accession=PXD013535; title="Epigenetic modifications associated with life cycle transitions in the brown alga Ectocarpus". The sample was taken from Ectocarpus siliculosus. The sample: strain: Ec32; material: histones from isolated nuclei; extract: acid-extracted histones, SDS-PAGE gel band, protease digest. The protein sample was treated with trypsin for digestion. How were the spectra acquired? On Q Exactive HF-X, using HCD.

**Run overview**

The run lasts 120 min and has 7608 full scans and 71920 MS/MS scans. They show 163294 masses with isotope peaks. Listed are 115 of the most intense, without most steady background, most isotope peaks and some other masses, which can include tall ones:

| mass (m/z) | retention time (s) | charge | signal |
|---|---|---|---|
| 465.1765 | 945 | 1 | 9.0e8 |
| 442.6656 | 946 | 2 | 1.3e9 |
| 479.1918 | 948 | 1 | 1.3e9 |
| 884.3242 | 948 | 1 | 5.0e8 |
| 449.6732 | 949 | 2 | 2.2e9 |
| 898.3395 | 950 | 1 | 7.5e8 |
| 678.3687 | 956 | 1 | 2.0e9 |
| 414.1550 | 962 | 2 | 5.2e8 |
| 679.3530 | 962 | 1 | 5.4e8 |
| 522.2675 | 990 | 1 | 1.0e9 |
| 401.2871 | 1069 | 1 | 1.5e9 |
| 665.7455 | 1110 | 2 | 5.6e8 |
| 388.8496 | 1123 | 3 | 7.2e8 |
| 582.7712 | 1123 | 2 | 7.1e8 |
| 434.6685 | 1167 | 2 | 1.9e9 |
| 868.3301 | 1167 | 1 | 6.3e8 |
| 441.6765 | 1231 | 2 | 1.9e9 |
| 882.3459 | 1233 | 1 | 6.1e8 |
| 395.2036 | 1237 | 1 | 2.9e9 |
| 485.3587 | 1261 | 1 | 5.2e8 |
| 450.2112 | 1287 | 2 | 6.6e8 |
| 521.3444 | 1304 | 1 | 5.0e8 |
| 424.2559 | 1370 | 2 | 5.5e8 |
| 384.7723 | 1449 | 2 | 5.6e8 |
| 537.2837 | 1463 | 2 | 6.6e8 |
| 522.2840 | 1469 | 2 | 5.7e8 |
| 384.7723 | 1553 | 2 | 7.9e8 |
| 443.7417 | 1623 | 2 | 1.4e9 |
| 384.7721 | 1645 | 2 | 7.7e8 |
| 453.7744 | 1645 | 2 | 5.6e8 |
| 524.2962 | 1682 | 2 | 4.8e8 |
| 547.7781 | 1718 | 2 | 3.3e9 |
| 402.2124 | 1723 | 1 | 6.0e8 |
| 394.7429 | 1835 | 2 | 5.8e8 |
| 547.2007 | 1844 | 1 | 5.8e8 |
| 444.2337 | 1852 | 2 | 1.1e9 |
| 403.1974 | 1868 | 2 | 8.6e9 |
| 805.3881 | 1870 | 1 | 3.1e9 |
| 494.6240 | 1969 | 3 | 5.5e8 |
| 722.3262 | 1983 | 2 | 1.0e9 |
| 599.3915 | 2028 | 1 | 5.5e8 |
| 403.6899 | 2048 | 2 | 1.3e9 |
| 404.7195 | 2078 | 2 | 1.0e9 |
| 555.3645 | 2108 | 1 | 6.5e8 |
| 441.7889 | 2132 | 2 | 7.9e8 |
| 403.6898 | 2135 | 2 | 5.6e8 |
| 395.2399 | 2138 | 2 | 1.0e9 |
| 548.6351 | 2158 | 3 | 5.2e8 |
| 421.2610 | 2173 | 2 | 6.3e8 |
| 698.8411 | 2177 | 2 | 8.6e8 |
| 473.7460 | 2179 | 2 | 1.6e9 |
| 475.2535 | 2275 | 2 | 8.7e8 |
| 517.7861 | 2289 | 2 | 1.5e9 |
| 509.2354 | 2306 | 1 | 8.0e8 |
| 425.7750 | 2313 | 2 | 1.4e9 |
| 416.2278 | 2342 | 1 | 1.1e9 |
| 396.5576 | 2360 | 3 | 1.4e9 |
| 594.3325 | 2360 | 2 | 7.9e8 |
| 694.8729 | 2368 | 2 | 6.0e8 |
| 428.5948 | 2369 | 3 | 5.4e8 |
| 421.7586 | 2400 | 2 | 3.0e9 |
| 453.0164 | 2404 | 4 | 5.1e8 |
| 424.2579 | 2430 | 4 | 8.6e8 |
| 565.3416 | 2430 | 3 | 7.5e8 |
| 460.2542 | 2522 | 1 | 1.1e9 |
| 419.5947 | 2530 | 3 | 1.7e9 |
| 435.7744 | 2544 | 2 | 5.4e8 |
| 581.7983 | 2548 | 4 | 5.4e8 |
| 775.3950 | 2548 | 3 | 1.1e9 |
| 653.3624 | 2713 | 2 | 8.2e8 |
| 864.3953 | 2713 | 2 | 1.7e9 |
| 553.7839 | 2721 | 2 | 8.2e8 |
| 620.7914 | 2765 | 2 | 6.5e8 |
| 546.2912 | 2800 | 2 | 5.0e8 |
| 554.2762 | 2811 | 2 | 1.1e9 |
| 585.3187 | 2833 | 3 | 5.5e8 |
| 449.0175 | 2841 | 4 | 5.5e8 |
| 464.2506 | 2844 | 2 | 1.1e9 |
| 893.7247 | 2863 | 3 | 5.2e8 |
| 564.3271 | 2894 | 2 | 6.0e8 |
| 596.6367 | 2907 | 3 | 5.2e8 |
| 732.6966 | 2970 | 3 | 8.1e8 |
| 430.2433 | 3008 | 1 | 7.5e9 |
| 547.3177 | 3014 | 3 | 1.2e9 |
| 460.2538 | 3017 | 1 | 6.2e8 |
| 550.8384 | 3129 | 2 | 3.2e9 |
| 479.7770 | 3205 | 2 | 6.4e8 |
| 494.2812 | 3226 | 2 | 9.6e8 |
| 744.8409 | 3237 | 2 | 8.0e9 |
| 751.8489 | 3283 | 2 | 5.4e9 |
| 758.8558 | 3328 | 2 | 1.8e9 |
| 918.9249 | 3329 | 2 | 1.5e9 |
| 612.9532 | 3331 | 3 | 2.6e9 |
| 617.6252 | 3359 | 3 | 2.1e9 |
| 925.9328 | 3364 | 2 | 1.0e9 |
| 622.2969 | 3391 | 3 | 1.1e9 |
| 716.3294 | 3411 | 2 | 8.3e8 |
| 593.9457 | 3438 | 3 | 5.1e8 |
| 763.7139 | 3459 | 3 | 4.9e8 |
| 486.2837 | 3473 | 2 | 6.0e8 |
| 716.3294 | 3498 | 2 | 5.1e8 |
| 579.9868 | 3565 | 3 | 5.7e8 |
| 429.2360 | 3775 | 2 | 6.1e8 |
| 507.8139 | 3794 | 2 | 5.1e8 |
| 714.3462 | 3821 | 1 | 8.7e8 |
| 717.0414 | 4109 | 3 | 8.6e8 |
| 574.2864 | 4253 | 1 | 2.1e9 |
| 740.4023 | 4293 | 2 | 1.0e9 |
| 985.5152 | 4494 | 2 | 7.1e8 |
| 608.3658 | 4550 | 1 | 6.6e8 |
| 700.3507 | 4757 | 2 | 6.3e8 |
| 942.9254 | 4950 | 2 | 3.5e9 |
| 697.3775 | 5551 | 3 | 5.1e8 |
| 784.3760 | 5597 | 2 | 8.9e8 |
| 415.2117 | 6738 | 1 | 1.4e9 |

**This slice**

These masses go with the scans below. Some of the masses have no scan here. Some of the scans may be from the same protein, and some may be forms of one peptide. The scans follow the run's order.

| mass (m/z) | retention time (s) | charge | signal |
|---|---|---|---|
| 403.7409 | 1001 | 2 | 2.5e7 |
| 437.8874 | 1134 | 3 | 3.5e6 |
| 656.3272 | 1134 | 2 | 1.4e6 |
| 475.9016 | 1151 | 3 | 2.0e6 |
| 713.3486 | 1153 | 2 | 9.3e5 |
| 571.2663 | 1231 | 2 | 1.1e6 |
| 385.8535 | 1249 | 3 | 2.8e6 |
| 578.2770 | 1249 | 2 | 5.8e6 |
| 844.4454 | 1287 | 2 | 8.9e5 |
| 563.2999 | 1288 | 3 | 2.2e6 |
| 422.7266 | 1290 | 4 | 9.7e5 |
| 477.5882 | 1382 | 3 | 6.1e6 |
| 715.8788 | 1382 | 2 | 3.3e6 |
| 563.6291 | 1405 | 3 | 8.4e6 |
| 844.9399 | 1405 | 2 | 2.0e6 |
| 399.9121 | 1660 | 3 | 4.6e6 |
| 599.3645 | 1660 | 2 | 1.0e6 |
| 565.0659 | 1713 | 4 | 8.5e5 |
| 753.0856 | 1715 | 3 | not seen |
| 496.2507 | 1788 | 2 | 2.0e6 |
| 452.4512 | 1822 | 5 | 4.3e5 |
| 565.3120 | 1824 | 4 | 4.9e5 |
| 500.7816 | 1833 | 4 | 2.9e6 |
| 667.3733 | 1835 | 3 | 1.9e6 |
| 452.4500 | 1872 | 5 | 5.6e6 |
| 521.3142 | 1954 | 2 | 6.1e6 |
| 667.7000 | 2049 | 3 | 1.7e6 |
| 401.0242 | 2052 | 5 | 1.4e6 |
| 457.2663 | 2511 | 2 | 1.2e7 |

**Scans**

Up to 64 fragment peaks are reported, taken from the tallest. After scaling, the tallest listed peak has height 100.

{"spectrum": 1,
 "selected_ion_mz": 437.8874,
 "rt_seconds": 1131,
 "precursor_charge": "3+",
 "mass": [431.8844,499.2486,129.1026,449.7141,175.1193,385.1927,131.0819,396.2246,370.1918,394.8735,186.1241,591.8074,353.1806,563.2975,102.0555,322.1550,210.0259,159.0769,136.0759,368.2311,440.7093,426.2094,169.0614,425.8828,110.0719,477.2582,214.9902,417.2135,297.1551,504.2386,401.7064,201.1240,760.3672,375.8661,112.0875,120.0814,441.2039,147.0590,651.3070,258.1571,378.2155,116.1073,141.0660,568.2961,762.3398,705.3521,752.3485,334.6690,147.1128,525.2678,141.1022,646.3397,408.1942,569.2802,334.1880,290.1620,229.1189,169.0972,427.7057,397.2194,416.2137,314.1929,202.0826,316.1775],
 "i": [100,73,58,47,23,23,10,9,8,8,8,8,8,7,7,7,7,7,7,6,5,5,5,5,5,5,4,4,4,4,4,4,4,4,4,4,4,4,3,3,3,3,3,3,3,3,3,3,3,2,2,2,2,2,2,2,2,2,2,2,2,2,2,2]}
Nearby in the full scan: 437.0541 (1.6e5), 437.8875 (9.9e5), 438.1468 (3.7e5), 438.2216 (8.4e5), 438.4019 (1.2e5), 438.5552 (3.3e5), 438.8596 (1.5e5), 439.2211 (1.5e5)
Top hit: EGKVETC(cam)YR(me)R 0.99
Protein: 50S ribosomal protein L24, chloroplastic (Esi_0091_0005, D7G8N0)
Fragment ions: {"a1": 102.0555, "imm(R-NH3)": 112.0875, "imm(Y)": 136.0759, "a2": 159.0769, "b2-H2O": 169.0614, "y1": 175.1193, "GK internal": 186.1241, "VE-CO internal": 201.1240, "VE internal": 229.1189, "b3-H2O": 297.1551, "YR(me) internal": 334.1880, "y4^2": 334.6690, "y8^3": 375.8661, "y5^2": 385.1927, "y9^3": 394.8735, "b4-H2O": 396.2246, "prec-H2O^3": 431.8844, "y6-H2O^2": 440.7093, "y6-NH3^2": 441.2039, "y6^2": 449.7141, "y7^2": 499.2486, "b5-H2O": 525.2678, "y8^2": 563.2975, "y9^2": 591.8074, "y4-NH3": 651.3070, "y5-NH3": 752.3485}

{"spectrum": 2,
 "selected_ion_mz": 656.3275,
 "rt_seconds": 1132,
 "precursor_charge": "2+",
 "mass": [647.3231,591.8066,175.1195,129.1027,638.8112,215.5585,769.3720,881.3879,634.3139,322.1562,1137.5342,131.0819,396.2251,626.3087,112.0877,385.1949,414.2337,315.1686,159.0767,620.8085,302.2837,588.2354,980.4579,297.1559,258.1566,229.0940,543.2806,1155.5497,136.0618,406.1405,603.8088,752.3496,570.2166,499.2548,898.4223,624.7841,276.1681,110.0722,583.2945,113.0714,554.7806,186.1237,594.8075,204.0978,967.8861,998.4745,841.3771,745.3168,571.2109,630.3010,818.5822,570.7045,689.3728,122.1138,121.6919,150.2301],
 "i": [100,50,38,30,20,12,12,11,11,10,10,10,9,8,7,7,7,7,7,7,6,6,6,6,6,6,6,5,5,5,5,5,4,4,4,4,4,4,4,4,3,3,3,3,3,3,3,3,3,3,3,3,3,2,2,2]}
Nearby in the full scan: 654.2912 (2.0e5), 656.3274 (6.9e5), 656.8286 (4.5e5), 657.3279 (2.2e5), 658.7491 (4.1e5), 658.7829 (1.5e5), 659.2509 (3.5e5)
The same neutral mass as scan 1, in a different charge state and at about the same time. A modification may sit on another residue here, which would move the fragments between the two sites. Shared peaks include that scan's y1, y5^2, y7^2 and y9^2.
Top hit: EGKVETC(pam)YRR 0.70
Protein: 50S ribosomal protein L24, chloroplastic (Esi_0091_0005, D7G8N0), if the peptide is right
Fragment ions: {"imm(R-NH3)": 112.0877, "a2": 159.0767, "y1": 175.1195, "GK internal": 186.1237, "b3-H2O": 297.1559, "b3": 315.1686, "y5^2": 385.1949, "b4-H2O": 396.2251, "b4": 414.2337, "y7^2": 499.2548, "b5": 543.2806, "y8-NH3^2": 554.7806, "y9-NH3^2": 583.2945, "y9^2": 591.8066, "b6-H2O": 626.3087, "prec-H2O^2": 647.3231, "y5-NH3": 752.3496, "y5": 769.3720, "y6-NH3": 881.3879, "y6": 898.4223, "y7-NH3": 980.4579, "b9": 1137.5342}

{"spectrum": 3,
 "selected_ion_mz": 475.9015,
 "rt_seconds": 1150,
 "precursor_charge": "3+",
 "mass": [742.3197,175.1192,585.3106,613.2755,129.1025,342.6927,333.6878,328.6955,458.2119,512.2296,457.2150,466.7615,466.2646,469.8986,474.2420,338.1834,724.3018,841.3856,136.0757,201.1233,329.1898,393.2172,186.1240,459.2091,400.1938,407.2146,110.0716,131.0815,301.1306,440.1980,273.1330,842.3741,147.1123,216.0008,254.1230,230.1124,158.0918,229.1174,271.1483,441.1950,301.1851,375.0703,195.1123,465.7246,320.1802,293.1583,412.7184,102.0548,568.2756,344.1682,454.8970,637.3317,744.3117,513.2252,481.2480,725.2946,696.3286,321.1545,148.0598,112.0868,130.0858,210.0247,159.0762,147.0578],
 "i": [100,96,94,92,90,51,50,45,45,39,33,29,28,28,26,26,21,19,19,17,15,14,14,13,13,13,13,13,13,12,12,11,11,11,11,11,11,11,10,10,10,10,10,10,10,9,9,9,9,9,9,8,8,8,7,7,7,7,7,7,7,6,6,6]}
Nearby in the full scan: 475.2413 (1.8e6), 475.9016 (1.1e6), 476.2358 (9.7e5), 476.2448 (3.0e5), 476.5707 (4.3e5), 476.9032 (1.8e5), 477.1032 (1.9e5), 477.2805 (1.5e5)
Top hit: NREGKVETC(cam)YR(me) 0.99
Protein: 50S ribosomal protein L24, chloroplastic (Esi_0091_0005, D7G8N0)
Fragment ions: {"imm(E)": 102.0548, "imm(R-NH3)": 112.0868, "imm(Y)": 136.0757, "GK internal": 186.1240, "VE-CO internal": 201.1233, "VE internal": 229.1174, "b2-NH3": 254.1230, "b2": 271.1483, "b5^2": 293.1583, "b6-H2O^2": 333.6878, "b6^2": 342.6927, "b3": 400.1938, "b7^2": 407.2146, "b4": 457.2150, "prec-H2O^3": 469.8986, "y3": 512.2296, "b5": 585.3106, "y4": 613.2755, "y5-H2O": 724.3018, "y5-NH3": 725.2946, "y5": 742.3197, "y6": 841.3856}

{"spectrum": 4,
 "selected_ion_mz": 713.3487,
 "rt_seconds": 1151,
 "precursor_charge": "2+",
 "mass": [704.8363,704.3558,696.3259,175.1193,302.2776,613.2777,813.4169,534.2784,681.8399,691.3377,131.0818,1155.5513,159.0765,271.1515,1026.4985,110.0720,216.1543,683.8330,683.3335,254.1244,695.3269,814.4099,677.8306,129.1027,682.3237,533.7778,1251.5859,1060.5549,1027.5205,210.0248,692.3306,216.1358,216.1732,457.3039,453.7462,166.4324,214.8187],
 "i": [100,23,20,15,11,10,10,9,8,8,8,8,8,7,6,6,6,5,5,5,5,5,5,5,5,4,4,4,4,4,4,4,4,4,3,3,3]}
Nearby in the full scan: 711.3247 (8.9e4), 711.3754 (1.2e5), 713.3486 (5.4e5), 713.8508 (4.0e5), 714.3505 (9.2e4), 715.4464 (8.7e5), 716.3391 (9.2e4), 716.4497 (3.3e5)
Top hit: NREGKVETC(pam)YR 0.40
Protein: 50S ribosomal protein L24, chloroplastic (Esi_0091_0005, D7G8N0), if the peptide is right
Fragment ions: {"y1": 175.1193, "b2-NH3": 254.1244, "b2": 271.1515, "y4": 613.2777, "prec-NH3^2": 704.8363, "b7": 813.4169, "y8": 1026.4985, "y9": 1155.5513, "b10": 1251.5859}

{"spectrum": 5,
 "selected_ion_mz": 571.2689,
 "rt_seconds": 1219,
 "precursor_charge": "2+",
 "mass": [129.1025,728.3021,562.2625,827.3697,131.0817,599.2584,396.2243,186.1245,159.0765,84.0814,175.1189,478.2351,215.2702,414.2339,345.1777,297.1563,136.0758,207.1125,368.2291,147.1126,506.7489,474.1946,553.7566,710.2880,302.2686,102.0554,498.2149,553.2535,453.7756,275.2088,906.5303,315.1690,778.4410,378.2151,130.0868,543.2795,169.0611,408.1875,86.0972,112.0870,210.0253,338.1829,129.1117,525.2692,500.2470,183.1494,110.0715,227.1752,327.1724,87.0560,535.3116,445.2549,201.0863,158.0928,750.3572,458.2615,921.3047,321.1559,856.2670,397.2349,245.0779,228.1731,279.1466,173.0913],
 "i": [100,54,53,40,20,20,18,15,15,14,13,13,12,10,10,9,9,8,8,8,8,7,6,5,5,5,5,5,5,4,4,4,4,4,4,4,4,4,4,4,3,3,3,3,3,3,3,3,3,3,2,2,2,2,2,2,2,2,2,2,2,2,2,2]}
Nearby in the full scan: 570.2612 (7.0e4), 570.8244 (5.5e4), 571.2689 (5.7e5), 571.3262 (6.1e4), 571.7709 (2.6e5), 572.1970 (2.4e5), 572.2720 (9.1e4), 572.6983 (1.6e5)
Against scan 1, this peptide measures about 170.12 Da lighter. Recurring here: scan 1's y1. Shifted by that mass, divided by the ion's charge: that scan's y8^2 to 478.2351 (y7^2 here), y9^2 to 506.7489 (y8^2 here).
Top hit: EGKVETC(cam)YR 0.99
Protein: 50S ribosomal protein L24, chloroplastic (Esi_0091_0005, D7G8N0)
Fragment ions: {"imm(K-NH3)": 84.0814, "a1": 102.0554, "imm(R-NH3)": 112.0870, "imm(R)": 129.1117, "imm(Y)": 136.0758, "y1-NH3": 158.0928, "a2": 159.0765, "b2-H2O": 169.0611, "y1": 175.1189, "GK internal": 186.1245, "b3-H2O": 297.1563, "b3": 315.1690, "y2-NH3": 321.1559, "y2": 338.1829, "b4-H2O": 396.2243, "b4": 414.2339, "KVET internal": 458.2615, "y7^2": 478.2351, "y3": 498.2149, "y8^2": 506.7489, "b5-H2O": 525.2692, "b5": 543.2795, "prec-H2O^2": 562.2625, "y4": 599.2584, "y5-H2O": 710.2880, "y5": 728.3021, "y6": 827.3697}

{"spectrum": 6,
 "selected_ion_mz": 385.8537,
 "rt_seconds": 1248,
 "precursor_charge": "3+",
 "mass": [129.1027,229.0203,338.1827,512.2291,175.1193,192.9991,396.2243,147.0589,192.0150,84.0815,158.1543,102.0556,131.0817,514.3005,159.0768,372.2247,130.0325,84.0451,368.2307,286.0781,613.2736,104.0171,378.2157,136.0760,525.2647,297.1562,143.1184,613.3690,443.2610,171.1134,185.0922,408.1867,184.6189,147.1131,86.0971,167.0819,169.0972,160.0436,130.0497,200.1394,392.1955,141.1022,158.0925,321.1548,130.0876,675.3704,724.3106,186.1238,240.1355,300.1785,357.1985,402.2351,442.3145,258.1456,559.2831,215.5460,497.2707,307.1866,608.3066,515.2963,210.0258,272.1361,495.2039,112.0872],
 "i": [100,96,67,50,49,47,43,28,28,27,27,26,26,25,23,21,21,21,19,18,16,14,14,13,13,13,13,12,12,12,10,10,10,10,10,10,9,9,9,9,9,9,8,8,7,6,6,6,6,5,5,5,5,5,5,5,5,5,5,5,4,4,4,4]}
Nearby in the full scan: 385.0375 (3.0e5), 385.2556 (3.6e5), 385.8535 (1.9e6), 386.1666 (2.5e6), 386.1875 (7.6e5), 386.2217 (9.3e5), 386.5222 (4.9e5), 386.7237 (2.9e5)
Relative to scan 5, this peptide measures about 14.02 Da heavier. Recurring here: scan 5's y1 and y2. Moved by the same mass: that scan's y3 to 512.2291, y4 to 613.2736.
Top hit: EGKVETC(pam)YR 0.90
Protein: 50S ribosomal protein L24, chloroplastic (Esi_0091_0005, D7G8N0)
Fragment ions: {"imm(E-H2O)": 84.0451, "imm(K-NH3)": 84.0815, "a1": 102.0556, "imm(R-NH3)": 112.0872, "imm(Y)": 136.0760, "y1-NH3": 158.0925, "a2": 159.0768, "y1": 175.1193, "b3-H2O": 297.1562, "y2-NH3": 321.1548, "y2": 338.1827, "b4-H2O": 396.2243, "y3-NH3": 495.2039, "y3": 512.2291, "b5-H2O": 525.2647, "y4": 613.2736, "y5-H2O": 724.3106}

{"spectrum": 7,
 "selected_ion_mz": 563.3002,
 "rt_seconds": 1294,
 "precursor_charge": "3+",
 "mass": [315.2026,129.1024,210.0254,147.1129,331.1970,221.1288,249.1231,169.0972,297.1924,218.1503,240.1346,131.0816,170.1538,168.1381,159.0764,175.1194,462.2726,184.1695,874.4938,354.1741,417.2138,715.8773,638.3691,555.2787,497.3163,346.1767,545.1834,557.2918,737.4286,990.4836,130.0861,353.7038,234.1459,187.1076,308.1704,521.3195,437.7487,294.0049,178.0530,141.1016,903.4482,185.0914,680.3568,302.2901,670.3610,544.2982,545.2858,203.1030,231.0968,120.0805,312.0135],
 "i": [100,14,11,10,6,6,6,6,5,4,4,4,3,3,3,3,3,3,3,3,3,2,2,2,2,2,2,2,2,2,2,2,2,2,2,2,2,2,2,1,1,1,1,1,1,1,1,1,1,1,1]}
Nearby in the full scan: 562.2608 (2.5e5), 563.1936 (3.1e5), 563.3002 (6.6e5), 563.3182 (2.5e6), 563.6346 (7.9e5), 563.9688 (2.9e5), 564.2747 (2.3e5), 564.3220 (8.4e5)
Top hit: EKANGNTVHVGIHPSK 0.99
Protein: 50S ribosomal protein L24, chloroplastic (Esi_0091_0005, D7G8N0)
Fragment ions: {"y1-H2O": 129.1024, "y1-NH3": 130.0861, "y1": 147.1129, "y2": 234.1459, "b2-H2O": 240.1346, "y3": 331.1970, "y8^2": 437.7487, "b11-H2O^2": 545.2858, "prec-H2O^3": 557.2918, "y6": 638.3691, "y13^2": 680.3568, "y14^2": 715.8773, "y7": 737.4286, "y8": 874.4938}

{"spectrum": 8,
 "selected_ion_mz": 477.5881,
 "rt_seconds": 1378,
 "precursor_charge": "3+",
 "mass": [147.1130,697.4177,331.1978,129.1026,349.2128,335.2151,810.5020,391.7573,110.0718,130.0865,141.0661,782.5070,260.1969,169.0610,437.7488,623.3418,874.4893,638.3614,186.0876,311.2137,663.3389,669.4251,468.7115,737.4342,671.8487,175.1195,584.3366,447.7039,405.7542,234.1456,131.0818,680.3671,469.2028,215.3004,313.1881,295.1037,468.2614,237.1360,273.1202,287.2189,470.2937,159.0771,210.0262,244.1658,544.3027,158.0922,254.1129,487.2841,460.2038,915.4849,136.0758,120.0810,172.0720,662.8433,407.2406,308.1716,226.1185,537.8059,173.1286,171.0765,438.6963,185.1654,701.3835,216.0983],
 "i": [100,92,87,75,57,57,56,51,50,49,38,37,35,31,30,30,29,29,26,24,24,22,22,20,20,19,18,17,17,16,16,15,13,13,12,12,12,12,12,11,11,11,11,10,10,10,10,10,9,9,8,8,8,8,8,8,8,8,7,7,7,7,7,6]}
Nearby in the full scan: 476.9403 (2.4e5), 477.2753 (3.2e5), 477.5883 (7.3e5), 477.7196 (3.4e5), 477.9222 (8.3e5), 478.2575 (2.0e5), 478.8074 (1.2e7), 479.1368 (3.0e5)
Against scan 7, this peptide measures about 257.14 Da lighter. Shared peaks include that scan's y1, y2, y3, y6, y7, y8, y8^2 and y13^2.
Top hit: ANGNTVHVGIHPSK 0.99
Protein: 50S ribosomal protein L24, chloroplastic (Esi_0091_0005, D7G8N0)
Fragment ions: {"imm(H)": 110.0718, "y1-H2O": 129.1026, "y1-NH3": 130.0865, "y1": 147.1130, "a2": 158.0922, "b2-NH3": 169.0610, "b2": 186.0876, "y4-NH3^2": 226.1185, "y2": 234.1456, "GNT internal": 273.1202, "GIH internal": 308.1716, "y3-H2O": 313.1881, "y3": 331.1978, "HVGI internal": 407.2406, "y8^2": 437.7488, "y4": 468.2614, "y9^2": 487.2841, "y10^2": 537.8059, "y12^2": 623.3418, "y6": 638.3614, "y13-NH3^2": 671.8487, "y13^2": 680.3671, "y7": 737.4342, "y8": 874.4893}

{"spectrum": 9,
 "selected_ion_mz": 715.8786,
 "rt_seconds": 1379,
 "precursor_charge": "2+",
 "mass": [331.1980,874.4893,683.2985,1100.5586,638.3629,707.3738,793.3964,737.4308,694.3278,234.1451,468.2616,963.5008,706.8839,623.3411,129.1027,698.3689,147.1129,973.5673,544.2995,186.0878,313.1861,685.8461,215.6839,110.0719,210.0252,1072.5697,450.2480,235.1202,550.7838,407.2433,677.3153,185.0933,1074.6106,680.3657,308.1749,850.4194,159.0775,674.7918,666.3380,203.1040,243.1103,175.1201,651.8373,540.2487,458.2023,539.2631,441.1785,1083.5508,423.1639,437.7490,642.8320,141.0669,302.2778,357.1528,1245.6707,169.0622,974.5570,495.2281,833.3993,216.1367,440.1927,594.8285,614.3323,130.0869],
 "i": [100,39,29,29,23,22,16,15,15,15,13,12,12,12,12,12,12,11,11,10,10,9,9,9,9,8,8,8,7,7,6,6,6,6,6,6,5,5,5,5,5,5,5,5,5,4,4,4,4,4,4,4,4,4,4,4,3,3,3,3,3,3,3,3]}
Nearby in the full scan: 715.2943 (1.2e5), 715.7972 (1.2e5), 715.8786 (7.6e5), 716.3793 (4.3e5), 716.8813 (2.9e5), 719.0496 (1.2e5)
The same neutral mass as scan 8, at another charge and at about the same time. The peaks in common include that scan's y3, y4, y6, y7, y8, y8^2, y12^2 and y13^2.
Top hit: ANGNTVHVGIHPSK 0.99
Protein: 50S ribosomal protein L24, chloroplastic (Esi_0091_0005, D7G8N0)
Fragment ions: {"imm(H)": 110.0719, "y1-H2O": 129.1027, "y1-NH3": 130.0869, "y1": 147.1129, "b2-NH3": 169.0622, "PS internal": 185.0933, "b2": 186.0878, "y2-H2O": 216.1367, "y2": 234.1451, "HP internal": 235.1202, "b3": 243.1103, "GIH internal": 308.1749, "y3-H2O": 313.1861, "y3": 331.1980, "b4": 357.1528, "HVGI internal": 407.2433, "y8^2": 437.7490, "b5-H2O": 440.1927, "b5-NH3": 441.1785, "y4-H2O": 450.2480, "b5": 458.2023, "y4": 468.2616, "b6-H2O": 539.2631, "b11^2": 550.7838, "y11^2": 594.8285, "y12-H2O^2": 614.3323, "y12^2": 623.3411, "y6": 638.3629, "b13^2": 642.8320, "y13^2": 680.3657, "b7": 694.3278, "prec-NH3^2": 707.3738, "y7": 737.4308, "b8": 793.3964, "b9-NH3": 833.3993, "b9": 850.4194, "y8": 874.4893, "b10": 963.5008, "y9": 973.5673, "a11": 1072.5697, "y10": 1074.6106, "b11": 1100.5586, "y12": 1245.6707}

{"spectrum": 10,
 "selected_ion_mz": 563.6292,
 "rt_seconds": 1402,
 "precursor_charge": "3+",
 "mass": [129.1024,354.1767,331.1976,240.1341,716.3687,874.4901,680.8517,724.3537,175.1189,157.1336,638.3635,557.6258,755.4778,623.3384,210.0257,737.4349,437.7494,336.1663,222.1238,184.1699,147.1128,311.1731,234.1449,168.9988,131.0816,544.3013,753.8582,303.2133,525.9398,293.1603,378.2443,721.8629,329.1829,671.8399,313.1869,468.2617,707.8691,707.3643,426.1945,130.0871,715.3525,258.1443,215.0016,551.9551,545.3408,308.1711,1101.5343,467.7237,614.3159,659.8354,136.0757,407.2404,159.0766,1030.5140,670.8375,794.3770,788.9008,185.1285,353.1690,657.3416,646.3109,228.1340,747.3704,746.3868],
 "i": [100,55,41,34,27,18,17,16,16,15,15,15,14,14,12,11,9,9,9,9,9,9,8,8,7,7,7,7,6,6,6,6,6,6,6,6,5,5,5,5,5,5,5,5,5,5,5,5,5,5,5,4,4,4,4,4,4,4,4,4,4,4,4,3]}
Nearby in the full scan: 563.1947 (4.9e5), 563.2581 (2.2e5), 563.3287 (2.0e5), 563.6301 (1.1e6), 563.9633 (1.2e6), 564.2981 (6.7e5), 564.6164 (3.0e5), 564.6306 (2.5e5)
Relative to scan 7, this peptide measures about 0.99 Da heavier. Recurring here: scan 7's y1, y2, y3, y6, y7, y8 and y8^2. Moved by the same mass, divided by the ion's charge: that scan's y13^2 to 680.8517, y14^2 to 716.3687.
Top hit: EKAN(deam)GNTVHVGIHPSK 0.99
Protein: 50S ribosomal protein L24, chloroplastic (Esi_0091_0005, D7G8N0)
Fragment ions: {"y1-H2O": 129.1024, "y1-NH3": 130.0871, "y1": 147.1128, "y2": 234.1449, "b2-H2O": 240.1341, "b2": 258.1443, "GIH internal": 308.1711, "b3-H2O": 311.1731, "y3-H2O": 313.1869, "b3": 329.1829, "y3": 331.1976, "HVGI internal": 407.2404, "b4-H2O": 426.1945, "y8^2": 437.7494, "b9-H2O^2": 467.7237, "y4": 468.2617, "prec-H2O^3": 557.6258, "y12^2": 623.3384, "y6": 638.3635, "b13-H2O^2": 670.8375, "y13-H2O^2": 671.8399, "y13^2": 680.8517, "y14-H2O^2": 707.3643, "y14-H2O^2 M+1": 707.8691, "y14^2": 716.3687, "y7": 737.4349, "y8": 874.4901}

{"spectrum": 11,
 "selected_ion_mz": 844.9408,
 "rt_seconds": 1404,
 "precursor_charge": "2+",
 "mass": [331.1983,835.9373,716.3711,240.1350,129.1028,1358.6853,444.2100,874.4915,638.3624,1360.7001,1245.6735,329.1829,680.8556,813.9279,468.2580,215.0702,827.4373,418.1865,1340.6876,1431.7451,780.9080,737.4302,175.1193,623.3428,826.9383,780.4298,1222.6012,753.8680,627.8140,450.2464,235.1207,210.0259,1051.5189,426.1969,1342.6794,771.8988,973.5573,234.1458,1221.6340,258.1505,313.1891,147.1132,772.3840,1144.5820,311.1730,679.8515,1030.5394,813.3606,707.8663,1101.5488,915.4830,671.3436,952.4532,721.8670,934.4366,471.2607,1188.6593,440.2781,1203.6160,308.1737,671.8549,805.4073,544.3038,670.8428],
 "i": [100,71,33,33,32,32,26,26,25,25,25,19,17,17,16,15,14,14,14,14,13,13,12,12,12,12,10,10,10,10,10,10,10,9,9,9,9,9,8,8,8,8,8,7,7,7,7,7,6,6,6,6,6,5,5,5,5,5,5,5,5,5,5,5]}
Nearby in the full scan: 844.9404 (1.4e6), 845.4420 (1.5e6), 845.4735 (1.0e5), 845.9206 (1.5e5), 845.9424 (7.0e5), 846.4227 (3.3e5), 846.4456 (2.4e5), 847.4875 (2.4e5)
The same neutral mass as scan 10, at another charge and at about the same time. Shared peaks include that scan's y3, y4, y6, y7, y8, y12^2, y13^2 and y14^2.
Top hit: EKAN(deam)GNTVHVGIHPSK 0.99
Protein: 50S ribosomal protein L24, chloroplastic (Esi_0091_0005, D7G8N0)
Fragment ions: {"y1-H2O": 129.1028, "y1": 147.1132, "y2": 234.1458, "HP internal": 235.1207, "b2-H2O": 240.1350, "GIH internal": 308.1737, "b3-H2O": 311.1730, "y3-H2O": 313.1891, "b3": 329.1829, "y3": 331.1983, "b4-H2O": 426.1969, "b4": 444.2100, "y4-H2O": 450.2464, "y4": 468.2580, "y12^2": 623.3428, "y6": 638.3624, "b13-H2O^2": 670.8428, "b13-H2O^2 M+1": 671.3436, "y13-H2O^2": 671.8549, "b13^2": 679.8515, "y13^2": 680.8556, "y14-NH3^2": 707.8663, "y14^2": 716.3711, "y7": 737.4302, "b15^2": 771.8988, "y15^2": 780.4298, "prec-H2O^2": 835.9373, "y8": 874.4915, "b9-H2O": 934.4366, "b9": 952.4532, "y9": 973.5573, "b10": 1051.5189, "y11": 1188.6593, "b12-H2O": 1203.6160, "b12": 1221.6340, "y12": 1245.6735, "b13-H2O": 1340.6876, "y13-H2O": 1342.6794, "b13": 1358.6853, "y13": 1360.7001, "y14": 1431.7451}

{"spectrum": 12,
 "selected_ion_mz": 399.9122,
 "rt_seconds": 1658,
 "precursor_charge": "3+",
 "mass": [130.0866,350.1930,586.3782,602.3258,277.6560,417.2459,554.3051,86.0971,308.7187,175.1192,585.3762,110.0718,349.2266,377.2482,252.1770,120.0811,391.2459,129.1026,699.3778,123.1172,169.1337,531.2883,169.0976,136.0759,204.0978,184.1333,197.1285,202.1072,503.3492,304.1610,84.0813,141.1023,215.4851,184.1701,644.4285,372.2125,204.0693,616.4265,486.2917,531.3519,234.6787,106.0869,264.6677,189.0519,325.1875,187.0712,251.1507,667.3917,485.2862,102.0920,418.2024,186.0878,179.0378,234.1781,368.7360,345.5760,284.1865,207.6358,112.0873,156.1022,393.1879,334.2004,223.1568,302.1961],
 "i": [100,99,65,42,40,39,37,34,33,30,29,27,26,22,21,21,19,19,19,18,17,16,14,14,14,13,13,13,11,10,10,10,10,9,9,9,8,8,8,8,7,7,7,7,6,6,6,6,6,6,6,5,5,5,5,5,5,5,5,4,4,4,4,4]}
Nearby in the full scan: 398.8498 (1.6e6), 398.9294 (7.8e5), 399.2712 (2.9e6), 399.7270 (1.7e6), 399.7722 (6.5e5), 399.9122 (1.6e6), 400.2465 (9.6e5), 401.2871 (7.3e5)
Top hit: RKFVIHIER 0.98
Protein: 50S ribosomal protein L24, chloroplastic (Esi_0091_0005, D7G8N0)
Fragment ions: {"imm(K-NH3)": 84.0813, "imm(L/I)": 86.0971, "imm(H)": 110.0718, "imm(R-NH3)": 112.0873, "imm(F)": 120.0811, "y1": 175.1192, "b3-H2O^2": 207.6358, "y4^2": 277.6560, "y2": 304.1610, "y5^2": 334.2004, "b6^2": 391.2459, "y3": 417.2459, "y4": 554.3051, "a5": 616.4265, "b5": 644.4285, "y5": 667.3917}

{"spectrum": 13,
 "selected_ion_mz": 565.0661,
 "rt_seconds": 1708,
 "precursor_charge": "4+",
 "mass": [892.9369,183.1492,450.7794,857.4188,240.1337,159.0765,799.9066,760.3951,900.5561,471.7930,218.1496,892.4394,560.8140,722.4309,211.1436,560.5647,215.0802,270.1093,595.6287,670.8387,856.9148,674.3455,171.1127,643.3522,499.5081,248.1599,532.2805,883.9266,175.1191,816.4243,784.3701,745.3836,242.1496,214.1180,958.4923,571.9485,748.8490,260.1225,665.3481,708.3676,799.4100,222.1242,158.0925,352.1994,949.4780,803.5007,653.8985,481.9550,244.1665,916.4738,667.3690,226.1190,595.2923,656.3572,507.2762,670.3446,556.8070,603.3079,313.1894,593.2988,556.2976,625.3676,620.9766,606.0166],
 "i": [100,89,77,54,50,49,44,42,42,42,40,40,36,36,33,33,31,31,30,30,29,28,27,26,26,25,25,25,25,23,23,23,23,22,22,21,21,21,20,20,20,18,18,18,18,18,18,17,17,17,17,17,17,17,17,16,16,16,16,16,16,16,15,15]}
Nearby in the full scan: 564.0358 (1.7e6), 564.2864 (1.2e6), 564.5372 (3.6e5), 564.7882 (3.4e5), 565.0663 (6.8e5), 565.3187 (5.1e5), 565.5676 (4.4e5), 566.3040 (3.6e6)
Relative to scan 7, this peptide measures about 569.36 Da heavier. Moved by the same mass, divided by the ion's charge: scan 7's y2 to 803.5007 (y7 here), y3 to 900.5561 (y8 here), y8^2 to 722.4309 (y13^2 here).
Top hit: EKANGNTVHVGIHPSKVQITK 0.90
Protein: 50S ribosomal protein L24, chloroplastic (Esi_0091_0005, D7G8N0)
Fragment ions: {"b2-H2O": 240.1337, "y2": 248.1599, "PSK internal": 313.1894, "y8^2": 450.7794, "y13^3": 481.9550, "prec-H2O^4": 560.5647, "prec-NH3^4": 560.8140, "y12^2": 653.8985, "y19^3": 667.3690, "b13-H2O^2": 670.3446, "b13-NH3^2": 670.8387, "y13^2": 722.4309, "y7": 803.5007, "y8": 900.5561}

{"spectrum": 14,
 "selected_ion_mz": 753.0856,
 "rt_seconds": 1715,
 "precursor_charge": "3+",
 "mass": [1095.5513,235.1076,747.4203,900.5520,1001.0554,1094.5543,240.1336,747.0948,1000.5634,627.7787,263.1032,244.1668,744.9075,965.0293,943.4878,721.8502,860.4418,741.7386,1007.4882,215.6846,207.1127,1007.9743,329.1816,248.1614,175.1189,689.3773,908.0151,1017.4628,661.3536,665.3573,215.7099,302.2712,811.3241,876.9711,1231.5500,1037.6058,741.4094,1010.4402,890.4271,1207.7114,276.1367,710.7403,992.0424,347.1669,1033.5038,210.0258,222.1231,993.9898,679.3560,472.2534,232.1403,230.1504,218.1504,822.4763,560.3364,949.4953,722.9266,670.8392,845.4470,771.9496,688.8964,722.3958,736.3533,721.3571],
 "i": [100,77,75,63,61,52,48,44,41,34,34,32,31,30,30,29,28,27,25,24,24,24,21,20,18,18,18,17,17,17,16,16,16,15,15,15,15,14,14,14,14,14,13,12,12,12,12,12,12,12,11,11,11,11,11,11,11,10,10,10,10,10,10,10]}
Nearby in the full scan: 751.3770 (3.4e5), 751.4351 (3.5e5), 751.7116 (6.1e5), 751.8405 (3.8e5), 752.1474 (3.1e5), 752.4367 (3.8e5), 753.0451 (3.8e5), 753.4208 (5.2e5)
Relative to scan 7, the neutral mass is about 569.36 Da heavier. Moved by the same mass, divided by the ion's charge: that scan's y3 to 900.5520 (y8 here), y6 to 1207.7114 (y11 here), y13^2 to 965.0293 (y18^2 here), y14^2 to 1000.5634 (y19^2 here).
Top hit: EKANGNTVHVGIHPSKVQITK 0.90
Protein: 50S ribosomal protein L24, chloroplastic (Esi_0091_0005, D7G8N0)
Fragment ions: {"a2": 230.1504, "b2-H2O": 240.1336, "y2": 248.1614, "b3": 329.1816, "b13-NH3^2": 670.8392, "b13^2": 679.3560, "prec-H2O^3": 747.0948, "prec-NH3^3": 747.4203, "y14^2": 771.9496, "y15^2": 822.4763, "y8": 900.5520, "y17^2": 908.0151, "y18^2": 965.0293, "y19-NH3^2": 992.0424, "y19^2": 1000.5634, "b10-NH3": 1033.5038, "y9": 1037.6058, "y11": 1207.7114}

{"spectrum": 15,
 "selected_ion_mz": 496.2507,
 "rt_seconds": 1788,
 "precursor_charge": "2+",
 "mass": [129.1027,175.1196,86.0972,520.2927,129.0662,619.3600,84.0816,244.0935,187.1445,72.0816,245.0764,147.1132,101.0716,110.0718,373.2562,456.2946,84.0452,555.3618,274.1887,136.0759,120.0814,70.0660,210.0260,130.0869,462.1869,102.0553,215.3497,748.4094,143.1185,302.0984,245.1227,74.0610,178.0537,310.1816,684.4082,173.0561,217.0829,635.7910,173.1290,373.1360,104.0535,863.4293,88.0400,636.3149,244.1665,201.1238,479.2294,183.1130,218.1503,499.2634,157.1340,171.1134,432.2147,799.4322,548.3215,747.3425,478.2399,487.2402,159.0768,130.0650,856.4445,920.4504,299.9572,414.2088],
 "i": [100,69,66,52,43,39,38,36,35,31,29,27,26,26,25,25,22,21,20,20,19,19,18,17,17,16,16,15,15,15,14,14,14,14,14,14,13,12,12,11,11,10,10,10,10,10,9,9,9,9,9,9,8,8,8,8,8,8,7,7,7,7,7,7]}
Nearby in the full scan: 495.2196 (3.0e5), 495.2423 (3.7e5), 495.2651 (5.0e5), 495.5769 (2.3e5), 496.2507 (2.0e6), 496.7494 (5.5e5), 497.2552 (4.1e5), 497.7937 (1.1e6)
Top hit: AGDEVM(ox)VVR 0.90
Protein: 50S ribosomal protein L24, chloroplastic (Esi_0091_0005, D7G8N0)
Fragment ions: {"imm(V)": 72.0816, "imm(E-H2O)": 84.0452, "imm(D)": 88.0400, "a2": 101.0716, "imm(E)": 102.0553, "imm(M)": 104.0535, "b2": 129.0662, "y1": 175.1196, "b3": 244.0935, "y2": 274.1887, "GDE internal": 302.0984, "y5^2": 310.1816, "b4": 373.1360, "y3": 373.2562, "y7^2": 432.2147, "y4-CH4SO": 456.2946, "prec-H2O^2": 487.2402, "y4": 520.2927, "y5-CH4SO": 555.3618, "y5": 619.3600, "y6-CH4SO": 684.4082, "y6": 748.4094, "y7-CH4SO": 799.4322, "y7": 863.4293, "y8": 920.4504}

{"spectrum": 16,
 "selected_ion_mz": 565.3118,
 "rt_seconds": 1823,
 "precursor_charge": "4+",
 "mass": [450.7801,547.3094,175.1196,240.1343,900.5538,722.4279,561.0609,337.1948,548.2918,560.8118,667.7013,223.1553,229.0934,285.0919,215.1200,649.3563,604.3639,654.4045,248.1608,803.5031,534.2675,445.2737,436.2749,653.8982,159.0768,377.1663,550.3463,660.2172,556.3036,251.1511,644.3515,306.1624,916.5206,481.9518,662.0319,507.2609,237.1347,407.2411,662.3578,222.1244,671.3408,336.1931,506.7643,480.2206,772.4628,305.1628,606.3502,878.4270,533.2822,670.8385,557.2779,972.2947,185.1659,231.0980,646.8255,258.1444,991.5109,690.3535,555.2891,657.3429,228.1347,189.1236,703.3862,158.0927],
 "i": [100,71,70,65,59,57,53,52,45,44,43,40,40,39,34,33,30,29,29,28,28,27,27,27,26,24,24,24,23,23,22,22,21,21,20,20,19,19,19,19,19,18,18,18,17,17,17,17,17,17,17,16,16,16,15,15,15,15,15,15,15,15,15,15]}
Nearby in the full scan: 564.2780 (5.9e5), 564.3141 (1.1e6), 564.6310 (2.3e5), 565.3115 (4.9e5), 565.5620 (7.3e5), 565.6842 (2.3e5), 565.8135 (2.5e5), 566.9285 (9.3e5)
Against scan 13, the neutral mass is about 0.98 Da heavier. The peaks in common include that scan's y2, y7, y8, y8^2, y12^2, y13^2 and y13^3. Shifted by that mass, divided by the ion's charge: that scan's y19^3 to 667.7013.
Top hit: EKAN(deam)GNTVHVGIHPSKVQITK 0.70; else EKANGN(deam)TVHVGIHPSKVQITK 0.15
Localization is not certain.
Protein: 50S ribosomal protein L24, chloroplastic (Esi_0091_0005, D7G8N0)
Fragment ions, assuming the first: {"b2-H2O": 240.1343, "y2": 248.1608, "b2": 258.1444, "HVGI internal": 407.2411, "y8^2": 450.7801, "y13^3": 481.9518, "prec-H2O^4": 560.8118, "prec-NH3^4": 561.0609, "y11^2": 604.3639, "y12^2": 653.8982, "y12^2 M+1": 654.4045, "y19^3": 667.7013, "b13-H2O^2": 670.8385, "b13-H2O^2 M+1": 671.3408, "y13^2": 722.4279, "y7": 803.5031, "y8": 900.5538}

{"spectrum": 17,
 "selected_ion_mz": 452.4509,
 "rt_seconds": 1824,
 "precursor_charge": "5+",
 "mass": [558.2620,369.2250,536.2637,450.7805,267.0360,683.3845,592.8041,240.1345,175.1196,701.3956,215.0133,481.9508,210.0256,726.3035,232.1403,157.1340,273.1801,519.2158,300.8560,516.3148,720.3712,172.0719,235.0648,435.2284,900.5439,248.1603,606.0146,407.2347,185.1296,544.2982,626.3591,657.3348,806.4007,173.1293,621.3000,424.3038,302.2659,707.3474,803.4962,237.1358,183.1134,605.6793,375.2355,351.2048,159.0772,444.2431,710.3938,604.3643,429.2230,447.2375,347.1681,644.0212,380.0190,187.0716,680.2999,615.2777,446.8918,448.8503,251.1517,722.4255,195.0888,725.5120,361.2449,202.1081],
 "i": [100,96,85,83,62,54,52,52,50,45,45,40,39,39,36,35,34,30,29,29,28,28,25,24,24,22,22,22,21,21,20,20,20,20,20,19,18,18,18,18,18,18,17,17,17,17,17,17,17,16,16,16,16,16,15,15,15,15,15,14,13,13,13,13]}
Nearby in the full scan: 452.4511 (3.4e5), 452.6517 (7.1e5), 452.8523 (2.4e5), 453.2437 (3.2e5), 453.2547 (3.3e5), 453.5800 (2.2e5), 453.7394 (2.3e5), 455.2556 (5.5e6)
Compared with scan 13, the neutral mass is about 0.98 Da heavier. Shared peaks include scan 13's y2, y7, y8, y8^2, y13^2 and y13^3.
Top hit: EKAN(deam)GNTVHVGIHPSKVQITK 0.75; else EKANGN(deam)TVHVGIHPSKVQITK 0.20
Localization is not certain.
Protein: 50S ribosomal protein L24, chloroplastic (Esi_0091_0005, D7G8N0)
Fragment ions, assuming the first: {"b2-H2O": 240.1345, "y2": 248.1603, "y8^3": 300.8560, "y3": 361.2449, "prec-H2O^5": 448.8503, "y8^2": 450.7805, "y13^3": 481.9508, "y11^2": 604.3643, "y17^3": 605.6793, "y17^3 M+1": 606.0146, "b6": 615.2777, "y18^3": 644.0212, "y20^3": 710.3938, "y13^2": 722.4255, "y7": 803.4962, "y8": 900.5439}

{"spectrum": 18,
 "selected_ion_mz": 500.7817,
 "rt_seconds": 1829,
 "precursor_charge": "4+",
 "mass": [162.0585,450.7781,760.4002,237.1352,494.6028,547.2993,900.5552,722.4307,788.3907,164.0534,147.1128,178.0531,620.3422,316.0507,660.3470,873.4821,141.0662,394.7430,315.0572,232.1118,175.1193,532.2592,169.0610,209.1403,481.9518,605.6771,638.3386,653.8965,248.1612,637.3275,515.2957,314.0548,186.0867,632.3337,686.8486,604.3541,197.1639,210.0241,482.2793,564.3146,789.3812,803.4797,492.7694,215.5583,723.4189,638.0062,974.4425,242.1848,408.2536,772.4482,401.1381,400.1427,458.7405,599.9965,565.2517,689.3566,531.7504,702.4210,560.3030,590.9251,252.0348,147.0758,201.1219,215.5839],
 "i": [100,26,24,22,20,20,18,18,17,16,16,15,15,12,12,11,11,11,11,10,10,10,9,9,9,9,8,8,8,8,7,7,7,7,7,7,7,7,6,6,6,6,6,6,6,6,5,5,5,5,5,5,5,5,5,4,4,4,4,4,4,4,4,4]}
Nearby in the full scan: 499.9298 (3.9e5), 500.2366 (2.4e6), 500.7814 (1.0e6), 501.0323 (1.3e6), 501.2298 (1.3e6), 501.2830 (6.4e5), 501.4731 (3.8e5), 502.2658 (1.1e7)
Compared with scan 13, this peptide measures about 257.14 Da lighter. The peaks in common include that scan's y2, y8, y8^2, y12^2, y13^2 and y13^3.
Top hit: ANGNTVHVGIHPSKVQITK 0.90
Protein: 50S ribosomal protein L24, chloroplastic (Esi_0091_0005, D7G8N0)
Fragment ions: {"y1": 147.1128, "b2-NH3": 169.0610, "b2": 186.0867, "y2": 248.1612, "y8^2": 450.7781, "y13^3": 481.9518, "b16^3": 547.2993, "y11^2": 604.3541, "y17^3": 605.6771, "y12^2": 653.8965, "y13^2": 722.4307, "y8": 900.5552}

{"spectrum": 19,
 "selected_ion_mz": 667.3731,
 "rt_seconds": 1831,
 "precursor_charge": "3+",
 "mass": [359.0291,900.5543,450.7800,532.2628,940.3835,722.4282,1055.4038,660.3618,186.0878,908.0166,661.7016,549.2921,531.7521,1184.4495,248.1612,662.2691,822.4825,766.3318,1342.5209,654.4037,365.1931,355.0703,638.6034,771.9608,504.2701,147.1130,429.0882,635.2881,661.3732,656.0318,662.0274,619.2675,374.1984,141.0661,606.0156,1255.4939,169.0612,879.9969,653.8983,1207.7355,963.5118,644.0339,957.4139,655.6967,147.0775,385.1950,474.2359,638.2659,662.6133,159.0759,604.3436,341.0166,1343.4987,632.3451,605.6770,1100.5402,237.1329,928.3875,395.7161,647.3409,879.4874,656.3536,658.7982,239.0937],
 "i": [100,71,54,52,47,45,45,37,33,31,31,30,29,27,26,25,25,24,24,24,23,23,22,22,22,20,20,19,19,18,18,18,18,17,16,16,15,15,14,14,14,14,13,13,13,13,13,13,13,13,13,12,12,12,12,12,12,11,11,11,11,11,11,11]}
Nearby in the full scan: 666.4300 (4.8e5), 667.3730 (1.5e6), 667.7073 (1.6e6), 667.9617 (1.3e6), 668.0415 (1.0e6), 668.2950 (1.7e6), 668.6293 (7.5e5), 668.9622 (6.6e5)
The same neutral mass as scan 18, in a different charge state and at about the same time. The peaks in common include that scan's b2, y1, y2, y8, y8^2, y12^2, y13^2 and y17^3.
Top hit: ANGNTVHVGIHPSKVQITK 0.99
Protein: 50S ribosomal protein L24, chloroplastic (Esi_0091_0005, D7G8N0)
Fragment ions: {"y1": 147.1130, "b2-NH3": 169.0612, "b2": 186.0878, "y2": 248.1612, "y8^2": 450.7800, "y17^3": 605.6770, "y17^3 M+1": 606.0156, "y12^2": 653.8983, "prec-H2O^3": 661.3732, "prec-NH3^3": 661.7016, "y13^2": 722.4282, "y14^2": 771.9608, "y15^2": 822.4825, "y8": 900.5543, "y17^2": 908.0166, "b10": 963.5118}

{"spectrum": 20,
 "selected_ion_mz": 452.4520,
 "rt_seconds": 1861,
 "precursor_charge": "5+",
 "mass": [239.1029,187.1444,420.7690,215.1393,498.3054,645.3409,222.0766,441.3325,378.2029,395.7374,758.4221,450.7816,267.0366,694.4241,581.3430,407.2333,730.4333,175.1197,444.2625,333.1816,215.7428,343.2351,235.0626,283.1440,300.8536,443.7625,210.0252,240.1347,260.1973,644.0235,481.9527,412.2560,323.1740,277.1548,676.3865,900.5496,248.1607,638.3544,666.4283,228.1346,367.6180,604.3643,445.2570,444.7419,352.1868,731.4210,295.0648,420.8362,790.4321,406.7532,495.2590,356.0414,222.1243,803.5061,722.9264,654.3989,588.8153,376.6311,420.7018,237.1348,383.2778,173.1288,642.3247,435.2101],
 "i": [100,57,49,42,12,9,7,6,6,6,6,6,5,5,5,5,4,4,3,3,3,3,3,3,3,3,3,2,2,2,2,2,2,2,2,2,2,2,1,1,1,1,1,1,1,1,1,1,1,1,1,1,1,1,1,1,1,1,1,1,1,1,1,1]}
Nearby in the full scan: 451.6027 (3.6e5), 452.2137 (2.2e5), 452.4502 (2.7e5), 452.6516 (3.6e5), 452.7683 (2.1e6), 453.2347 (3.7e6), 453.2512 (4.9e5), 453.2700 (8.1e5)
Top hit: EKAN(deam)GNTVHVGIHPSKVQITK 0.30; else EKANGN(deam)TVHVGIHPSKVQITK 0.05
Protein: 50S ribosomal protein L24, chloroplastic (Esi_0091_0005, D7G8N0), if the peptide is right
Fragment ions, assuming the first: {"b2-H2O": 240.1347, "y2": 248.1607, "y8^3": 300.8536, "y3-H2O": 343.2351, "y8^2": 450.7816, "y13^3": 481.9527, "y11^2": 604.3643, "y18^3": 644.0235, "y7": 803.5061, "y8": 900.5496}

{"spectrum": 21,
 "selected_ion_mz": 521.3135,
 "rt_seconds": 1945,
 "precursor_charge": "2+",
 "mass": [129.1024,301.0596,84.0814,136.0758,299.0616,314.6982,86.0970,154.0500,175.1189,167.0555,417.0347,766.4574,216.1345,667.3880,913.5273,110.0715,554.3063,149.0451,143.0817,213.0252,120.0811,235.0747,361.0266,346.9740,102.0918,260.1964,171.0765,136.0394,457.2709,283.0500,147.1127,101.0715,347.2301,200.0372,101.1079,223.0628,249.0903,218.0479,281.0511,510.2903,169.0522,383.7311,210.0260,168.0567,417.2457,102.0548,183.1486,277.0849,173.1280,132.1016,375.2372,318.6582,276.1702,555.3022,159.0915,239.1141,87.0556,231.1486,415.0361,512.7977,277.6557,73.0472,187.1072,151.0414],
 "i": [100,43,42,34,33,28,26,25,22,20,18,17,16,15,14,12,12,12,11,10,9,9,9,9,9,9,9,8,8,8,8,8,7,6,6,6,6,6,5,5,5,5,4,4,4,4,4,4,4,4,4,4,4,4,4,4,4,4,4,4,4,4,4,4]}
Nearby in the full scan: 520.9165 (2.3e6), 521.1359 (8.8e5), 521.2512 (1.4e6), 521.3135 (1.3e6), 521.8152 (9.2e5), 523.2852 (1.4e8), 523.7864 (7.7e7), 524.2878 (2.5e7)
Compared with scan 12, the neutral mass is about 156.10 Da lighter. The peaks in common include that scan's y1, y3, y4, y4^2 and y5.
Top hit: KFVIHIER 0.99
Protein: 50S ribosomal protein L24, chloroplastic (Esi_0091_0005, D7G8N0)
Fragment ions: {"imm(K-NH3)": 84.0814, "imm(L/I)": 86.0970, "a1": 101.1079, "imm(E)": 102.0548, "imm(H)": 110.0715, "imm(F)": 120.0811, "y1": 175.1189, "b2": 276.1702, "y4^2": 277.6557, "b3": 375.2372, "y6^2": 383.7311, "y3": 417.2457, "y7^2": 457.2709, "prec-NH3^2": 512.7977, "y4": 554.3063, "y5": 667.3880, "y6": 766.4574, "y7": 913.5273}

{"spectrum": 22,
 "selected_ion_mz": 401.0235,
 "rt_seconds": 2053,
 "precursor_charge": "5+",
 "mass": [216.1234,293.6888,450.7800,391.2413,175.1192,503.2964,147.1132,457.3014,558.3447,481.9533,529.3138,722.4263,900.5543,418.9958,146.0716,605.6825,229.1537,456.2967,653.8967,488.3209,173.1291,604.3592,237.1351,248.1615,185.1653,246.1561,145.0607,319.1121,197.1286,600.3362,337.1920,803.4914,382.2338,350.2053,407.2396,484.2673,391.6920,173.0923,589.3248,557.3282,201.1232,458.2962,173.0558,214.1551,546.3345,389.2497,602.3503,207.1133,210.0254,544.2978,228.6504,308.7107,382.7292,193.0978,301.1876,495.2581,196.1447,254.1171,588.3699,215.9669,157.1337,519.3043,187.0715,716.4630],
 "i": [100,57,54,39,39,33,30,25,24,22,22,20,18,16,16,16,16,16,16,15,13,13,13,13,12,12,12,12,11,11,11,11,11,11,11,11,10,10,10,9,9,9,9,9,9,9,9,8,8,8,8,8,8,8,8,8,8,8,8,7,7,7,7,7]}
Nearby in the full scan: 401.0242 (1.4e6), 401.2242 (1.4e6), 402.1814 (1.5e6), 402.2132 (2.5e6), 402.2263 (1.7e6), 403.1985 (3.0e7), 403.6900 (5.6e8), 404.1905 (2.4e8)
Relative to scan 18, this peptide measures about 0.98 Da heavier. Shared peaks include scan 18's y2, y8, y8^2, y11^2, y12^2, y13^2, y13^3 and y17^3. Moved by the same mass: that scan's b2 to 187.0715.
Top hit: AN(deam)GNTVHVGIHPSKVQITK 0.90
Protein: 50S ribosomal protein L24, chloroplastic (Esi_0091_0005, D7G8N0)
Fragment ions: {"y1": 147.1132, "b2": 187.0715, "y2": 248.1615, "HVGI internal": 407.2396, "y8^2": 450.7800, "y13^3": 481.9533, "y9^2": 519.3043, "y5": 588.3699, "y11^2": 604.3592, "y17^3": 605.6825, "y12^2": 653.8967, "y6": 716.4630, "y13^2": 722.4263, "y7": 803.4914, "y8": 900.5543}

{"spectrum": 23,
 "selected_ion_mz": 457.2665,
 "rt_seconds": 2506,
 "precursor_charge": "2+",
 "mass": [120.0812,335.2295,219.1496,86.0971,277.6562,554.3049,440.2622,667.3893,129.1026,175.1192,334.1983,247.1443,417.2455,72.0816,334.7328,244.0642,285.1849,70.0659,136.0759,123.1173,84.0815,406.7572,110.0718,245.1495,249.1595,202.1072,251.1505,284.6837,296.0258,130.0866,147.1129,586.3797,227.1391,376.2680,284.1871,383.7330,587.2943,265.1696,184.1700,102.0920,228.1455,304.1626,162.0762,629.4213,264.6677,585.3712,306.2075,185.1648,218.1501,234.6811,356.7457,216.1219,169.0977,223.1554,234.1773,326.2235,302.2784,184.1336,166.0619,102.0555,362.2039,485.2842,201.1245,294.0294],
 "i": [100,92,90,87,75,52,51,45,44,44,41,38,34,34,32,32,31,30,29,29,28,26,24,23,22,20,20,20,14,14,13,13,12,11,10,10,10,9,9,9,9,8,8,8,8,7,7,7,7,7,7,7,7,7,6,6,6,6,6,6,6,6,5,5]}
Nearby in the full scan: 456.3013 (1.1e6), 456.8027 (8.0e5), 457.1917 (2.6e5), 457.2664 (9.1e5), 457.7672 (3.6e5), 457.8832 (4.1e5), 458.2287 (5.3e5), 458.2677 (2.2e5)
Compared with scan 21, this peptide measures about 128.09 Da lighter. Recurring here: scan 21's y1, y3, y4, y4^2, y5 and y6^2. Shifted by that mass: scan 21's b3 to 247.1443 (b2 here).
Top hit: FVIHIER 0.99
Protein: 50S ribosomal protein L24, chloroplastic (Esi_0091_0005, D7G8N0)
Fragment ions: {"imm(V)": 72.0816, "imm(L/I)": 86.0971, "imm(E)": 102.0555, "imm(H)": 110.0718, "imm(F)": 120.0812, "y1": 175.1192, "a2": 219.1496, "IH-CO internal": 223.1554, "b2": 247.1443, "IH internal": 251.1505, "y4^2": 277.6562, "y2": 304.1626, "y5^2": 334.1983, "y6^2": 383.7330, "y3": 417.2455, "y4": 554.3049, "y5": 667.3893}

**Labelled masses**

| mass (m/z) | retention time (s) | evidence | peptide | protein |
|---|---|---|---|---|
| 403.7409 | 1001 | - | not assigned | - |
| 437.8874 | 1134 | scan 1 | EGKVETC(cam)YR(me)R | 50S ribosomal protein L24, chloroplastic (D7G8N0) |
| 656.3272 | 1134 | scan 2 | EGKVETC(pam)YRR (uncertain) | 50S ribosomal protein L24, chloroplastic (D7G8N0), if the peptide is right |
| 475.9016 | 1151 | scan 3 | NREGKVETC(cam)YR(me) | 50S ribosomal protein L24, chloroplastic (D7G8N0) |
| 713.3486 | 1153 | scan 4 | NREGKVETC(pam)YR (only a guess) | 50S ribosomal protein L24, chloroplastic (D7G8N0), if the peptide is right |
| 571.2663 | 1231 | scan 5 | EGKVETC(cam)YR | 50S ribosomal protein L24, chloroplastic (D7G8N0) |
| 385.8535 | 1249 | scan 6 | EGKVETC(pam)YR | 50S ribosomal protein L24, chloroplastic (D7G8N0) |
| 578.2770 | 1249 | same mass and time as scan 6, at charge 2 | EGKVETC(pam)YR | 50S ribosomal protein L24, chloroplastic (D7G8N0) |
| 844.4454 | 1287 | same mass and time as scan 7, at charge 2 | EKANGNTVHVGIHPSK | 50S ribosomal protein L24, chloroplastic (D7G8N0) |
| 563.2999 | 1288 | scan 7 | EKANGNTVHVGIHPSK | 50S ribosomal protein L24, chloroplastic (D7G8N0) |
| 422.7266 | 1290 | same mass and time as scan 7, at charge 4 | EKANGNTVHVGIHPSK | 50S ribosomal protein L24, chloroplastic (D7G8N0) |
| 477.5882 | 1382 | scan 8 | ANGNTVHVGIHPSK | 50S ribosomal protein L24, chloroplastic (D7G8N0) |
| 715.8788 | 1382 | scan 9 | ANGNTVHVGIHPSK | 50S ribosomal protein L24, chloroplastic (D7G8N0) |
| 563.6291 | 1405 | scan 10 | EKAN(deam)GNTVHVGIHPSK | 50S ribosomal protein L24, chloroplastic (D7G8N0) |
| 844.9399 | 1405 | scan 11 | EKAN(deam)GNTVHVGIHPSK | 50S ribosomal protein L24, chloroplastic (D7G8N0) |
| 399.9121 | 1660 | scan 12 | RKFVIHIER | 50S ribosomal protein L24, chloroplastic (D7G8N0) |
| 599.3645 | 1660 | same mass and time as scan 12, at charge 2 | RKFVIHIER | 50S ribosomal protein L24, chloroplastic (D7G8N0) |
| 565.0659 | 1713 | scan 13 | EKANGNTVHVGIHPSKVQITK | 50S ribosomal protein L24, chloroplastic (D7G8N0) |
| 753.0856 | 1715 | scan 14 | EKANGNTVHVGIHPSKVQITK | 50S ribosomal protein L24, chloroplastic (D7G8N0) |
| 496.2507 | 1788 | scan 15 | AGDEVM(ox)VVR | 50S ribosomal protein L24, chloroplastic (D7G8N0) |
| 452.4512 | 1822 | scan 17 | EKAN(deam)GNTVHVGIHPSKVQITK (site uncertain) | 50S ribosomal protein L24, chloroplastic (D7G8N0) |
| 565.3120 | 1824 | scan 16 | EKAN(deam)GNTVHVGIHPSKVQITK (site uncertain) | 50S ribosomal protein L24, chloroplastic (D7G8N0) |
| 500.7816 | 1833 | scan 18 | ANGNTVHVGIHPSKVQITK | 50S ribosomal protein L24, chloroplastic (D7G8N0) |
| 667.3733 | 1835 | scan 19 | ANGNTVHVGIHPSKVQITK | 50S ribosomal protein L24, chloroplastic (D7G8N0) |
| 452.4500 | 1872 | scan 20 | EKAN(deam)GNTVHVGIHPSKVQITK (only a guess) | 50S ribosomal protein L24, chloroplastic (D7G8N0), if the peptide is right |
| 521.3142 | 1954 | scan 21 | KFVIHIER | 50S ribosomal protein L24, chloroplastic (D7G8N0) |
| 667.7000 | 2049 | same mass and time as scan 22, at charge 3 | AN(deam)GNTVHVGIHPSKVQITK | 50S ribosomal protein L24, chloroplastic (D7G8N0) |
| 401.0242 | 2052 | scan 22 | AN(deam)GNTVHVGIHPSKVQITK | 50S ribosomal protein L24, chloroplastic (D7G8N0) |
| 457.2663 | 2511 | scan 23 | FVIHIER | 50S ribosomal protein L24, chloroplastic (D7G8N0) |

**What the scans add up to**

- Scans 1, 3, 5, 6, 7, 8, 9, 10, 11, 12, 13, 14, 15, 16, 17, 18, 19, 21, 22 and 23: 11 peptides of 50S ribosomal protein L24, chloroplastic (Esi_0091_0005, D7G8N0). These scans cover residues 77-85, 90-109 and 113-133 of its 171 residues. Scans 2, 4 and 20 may belong here too.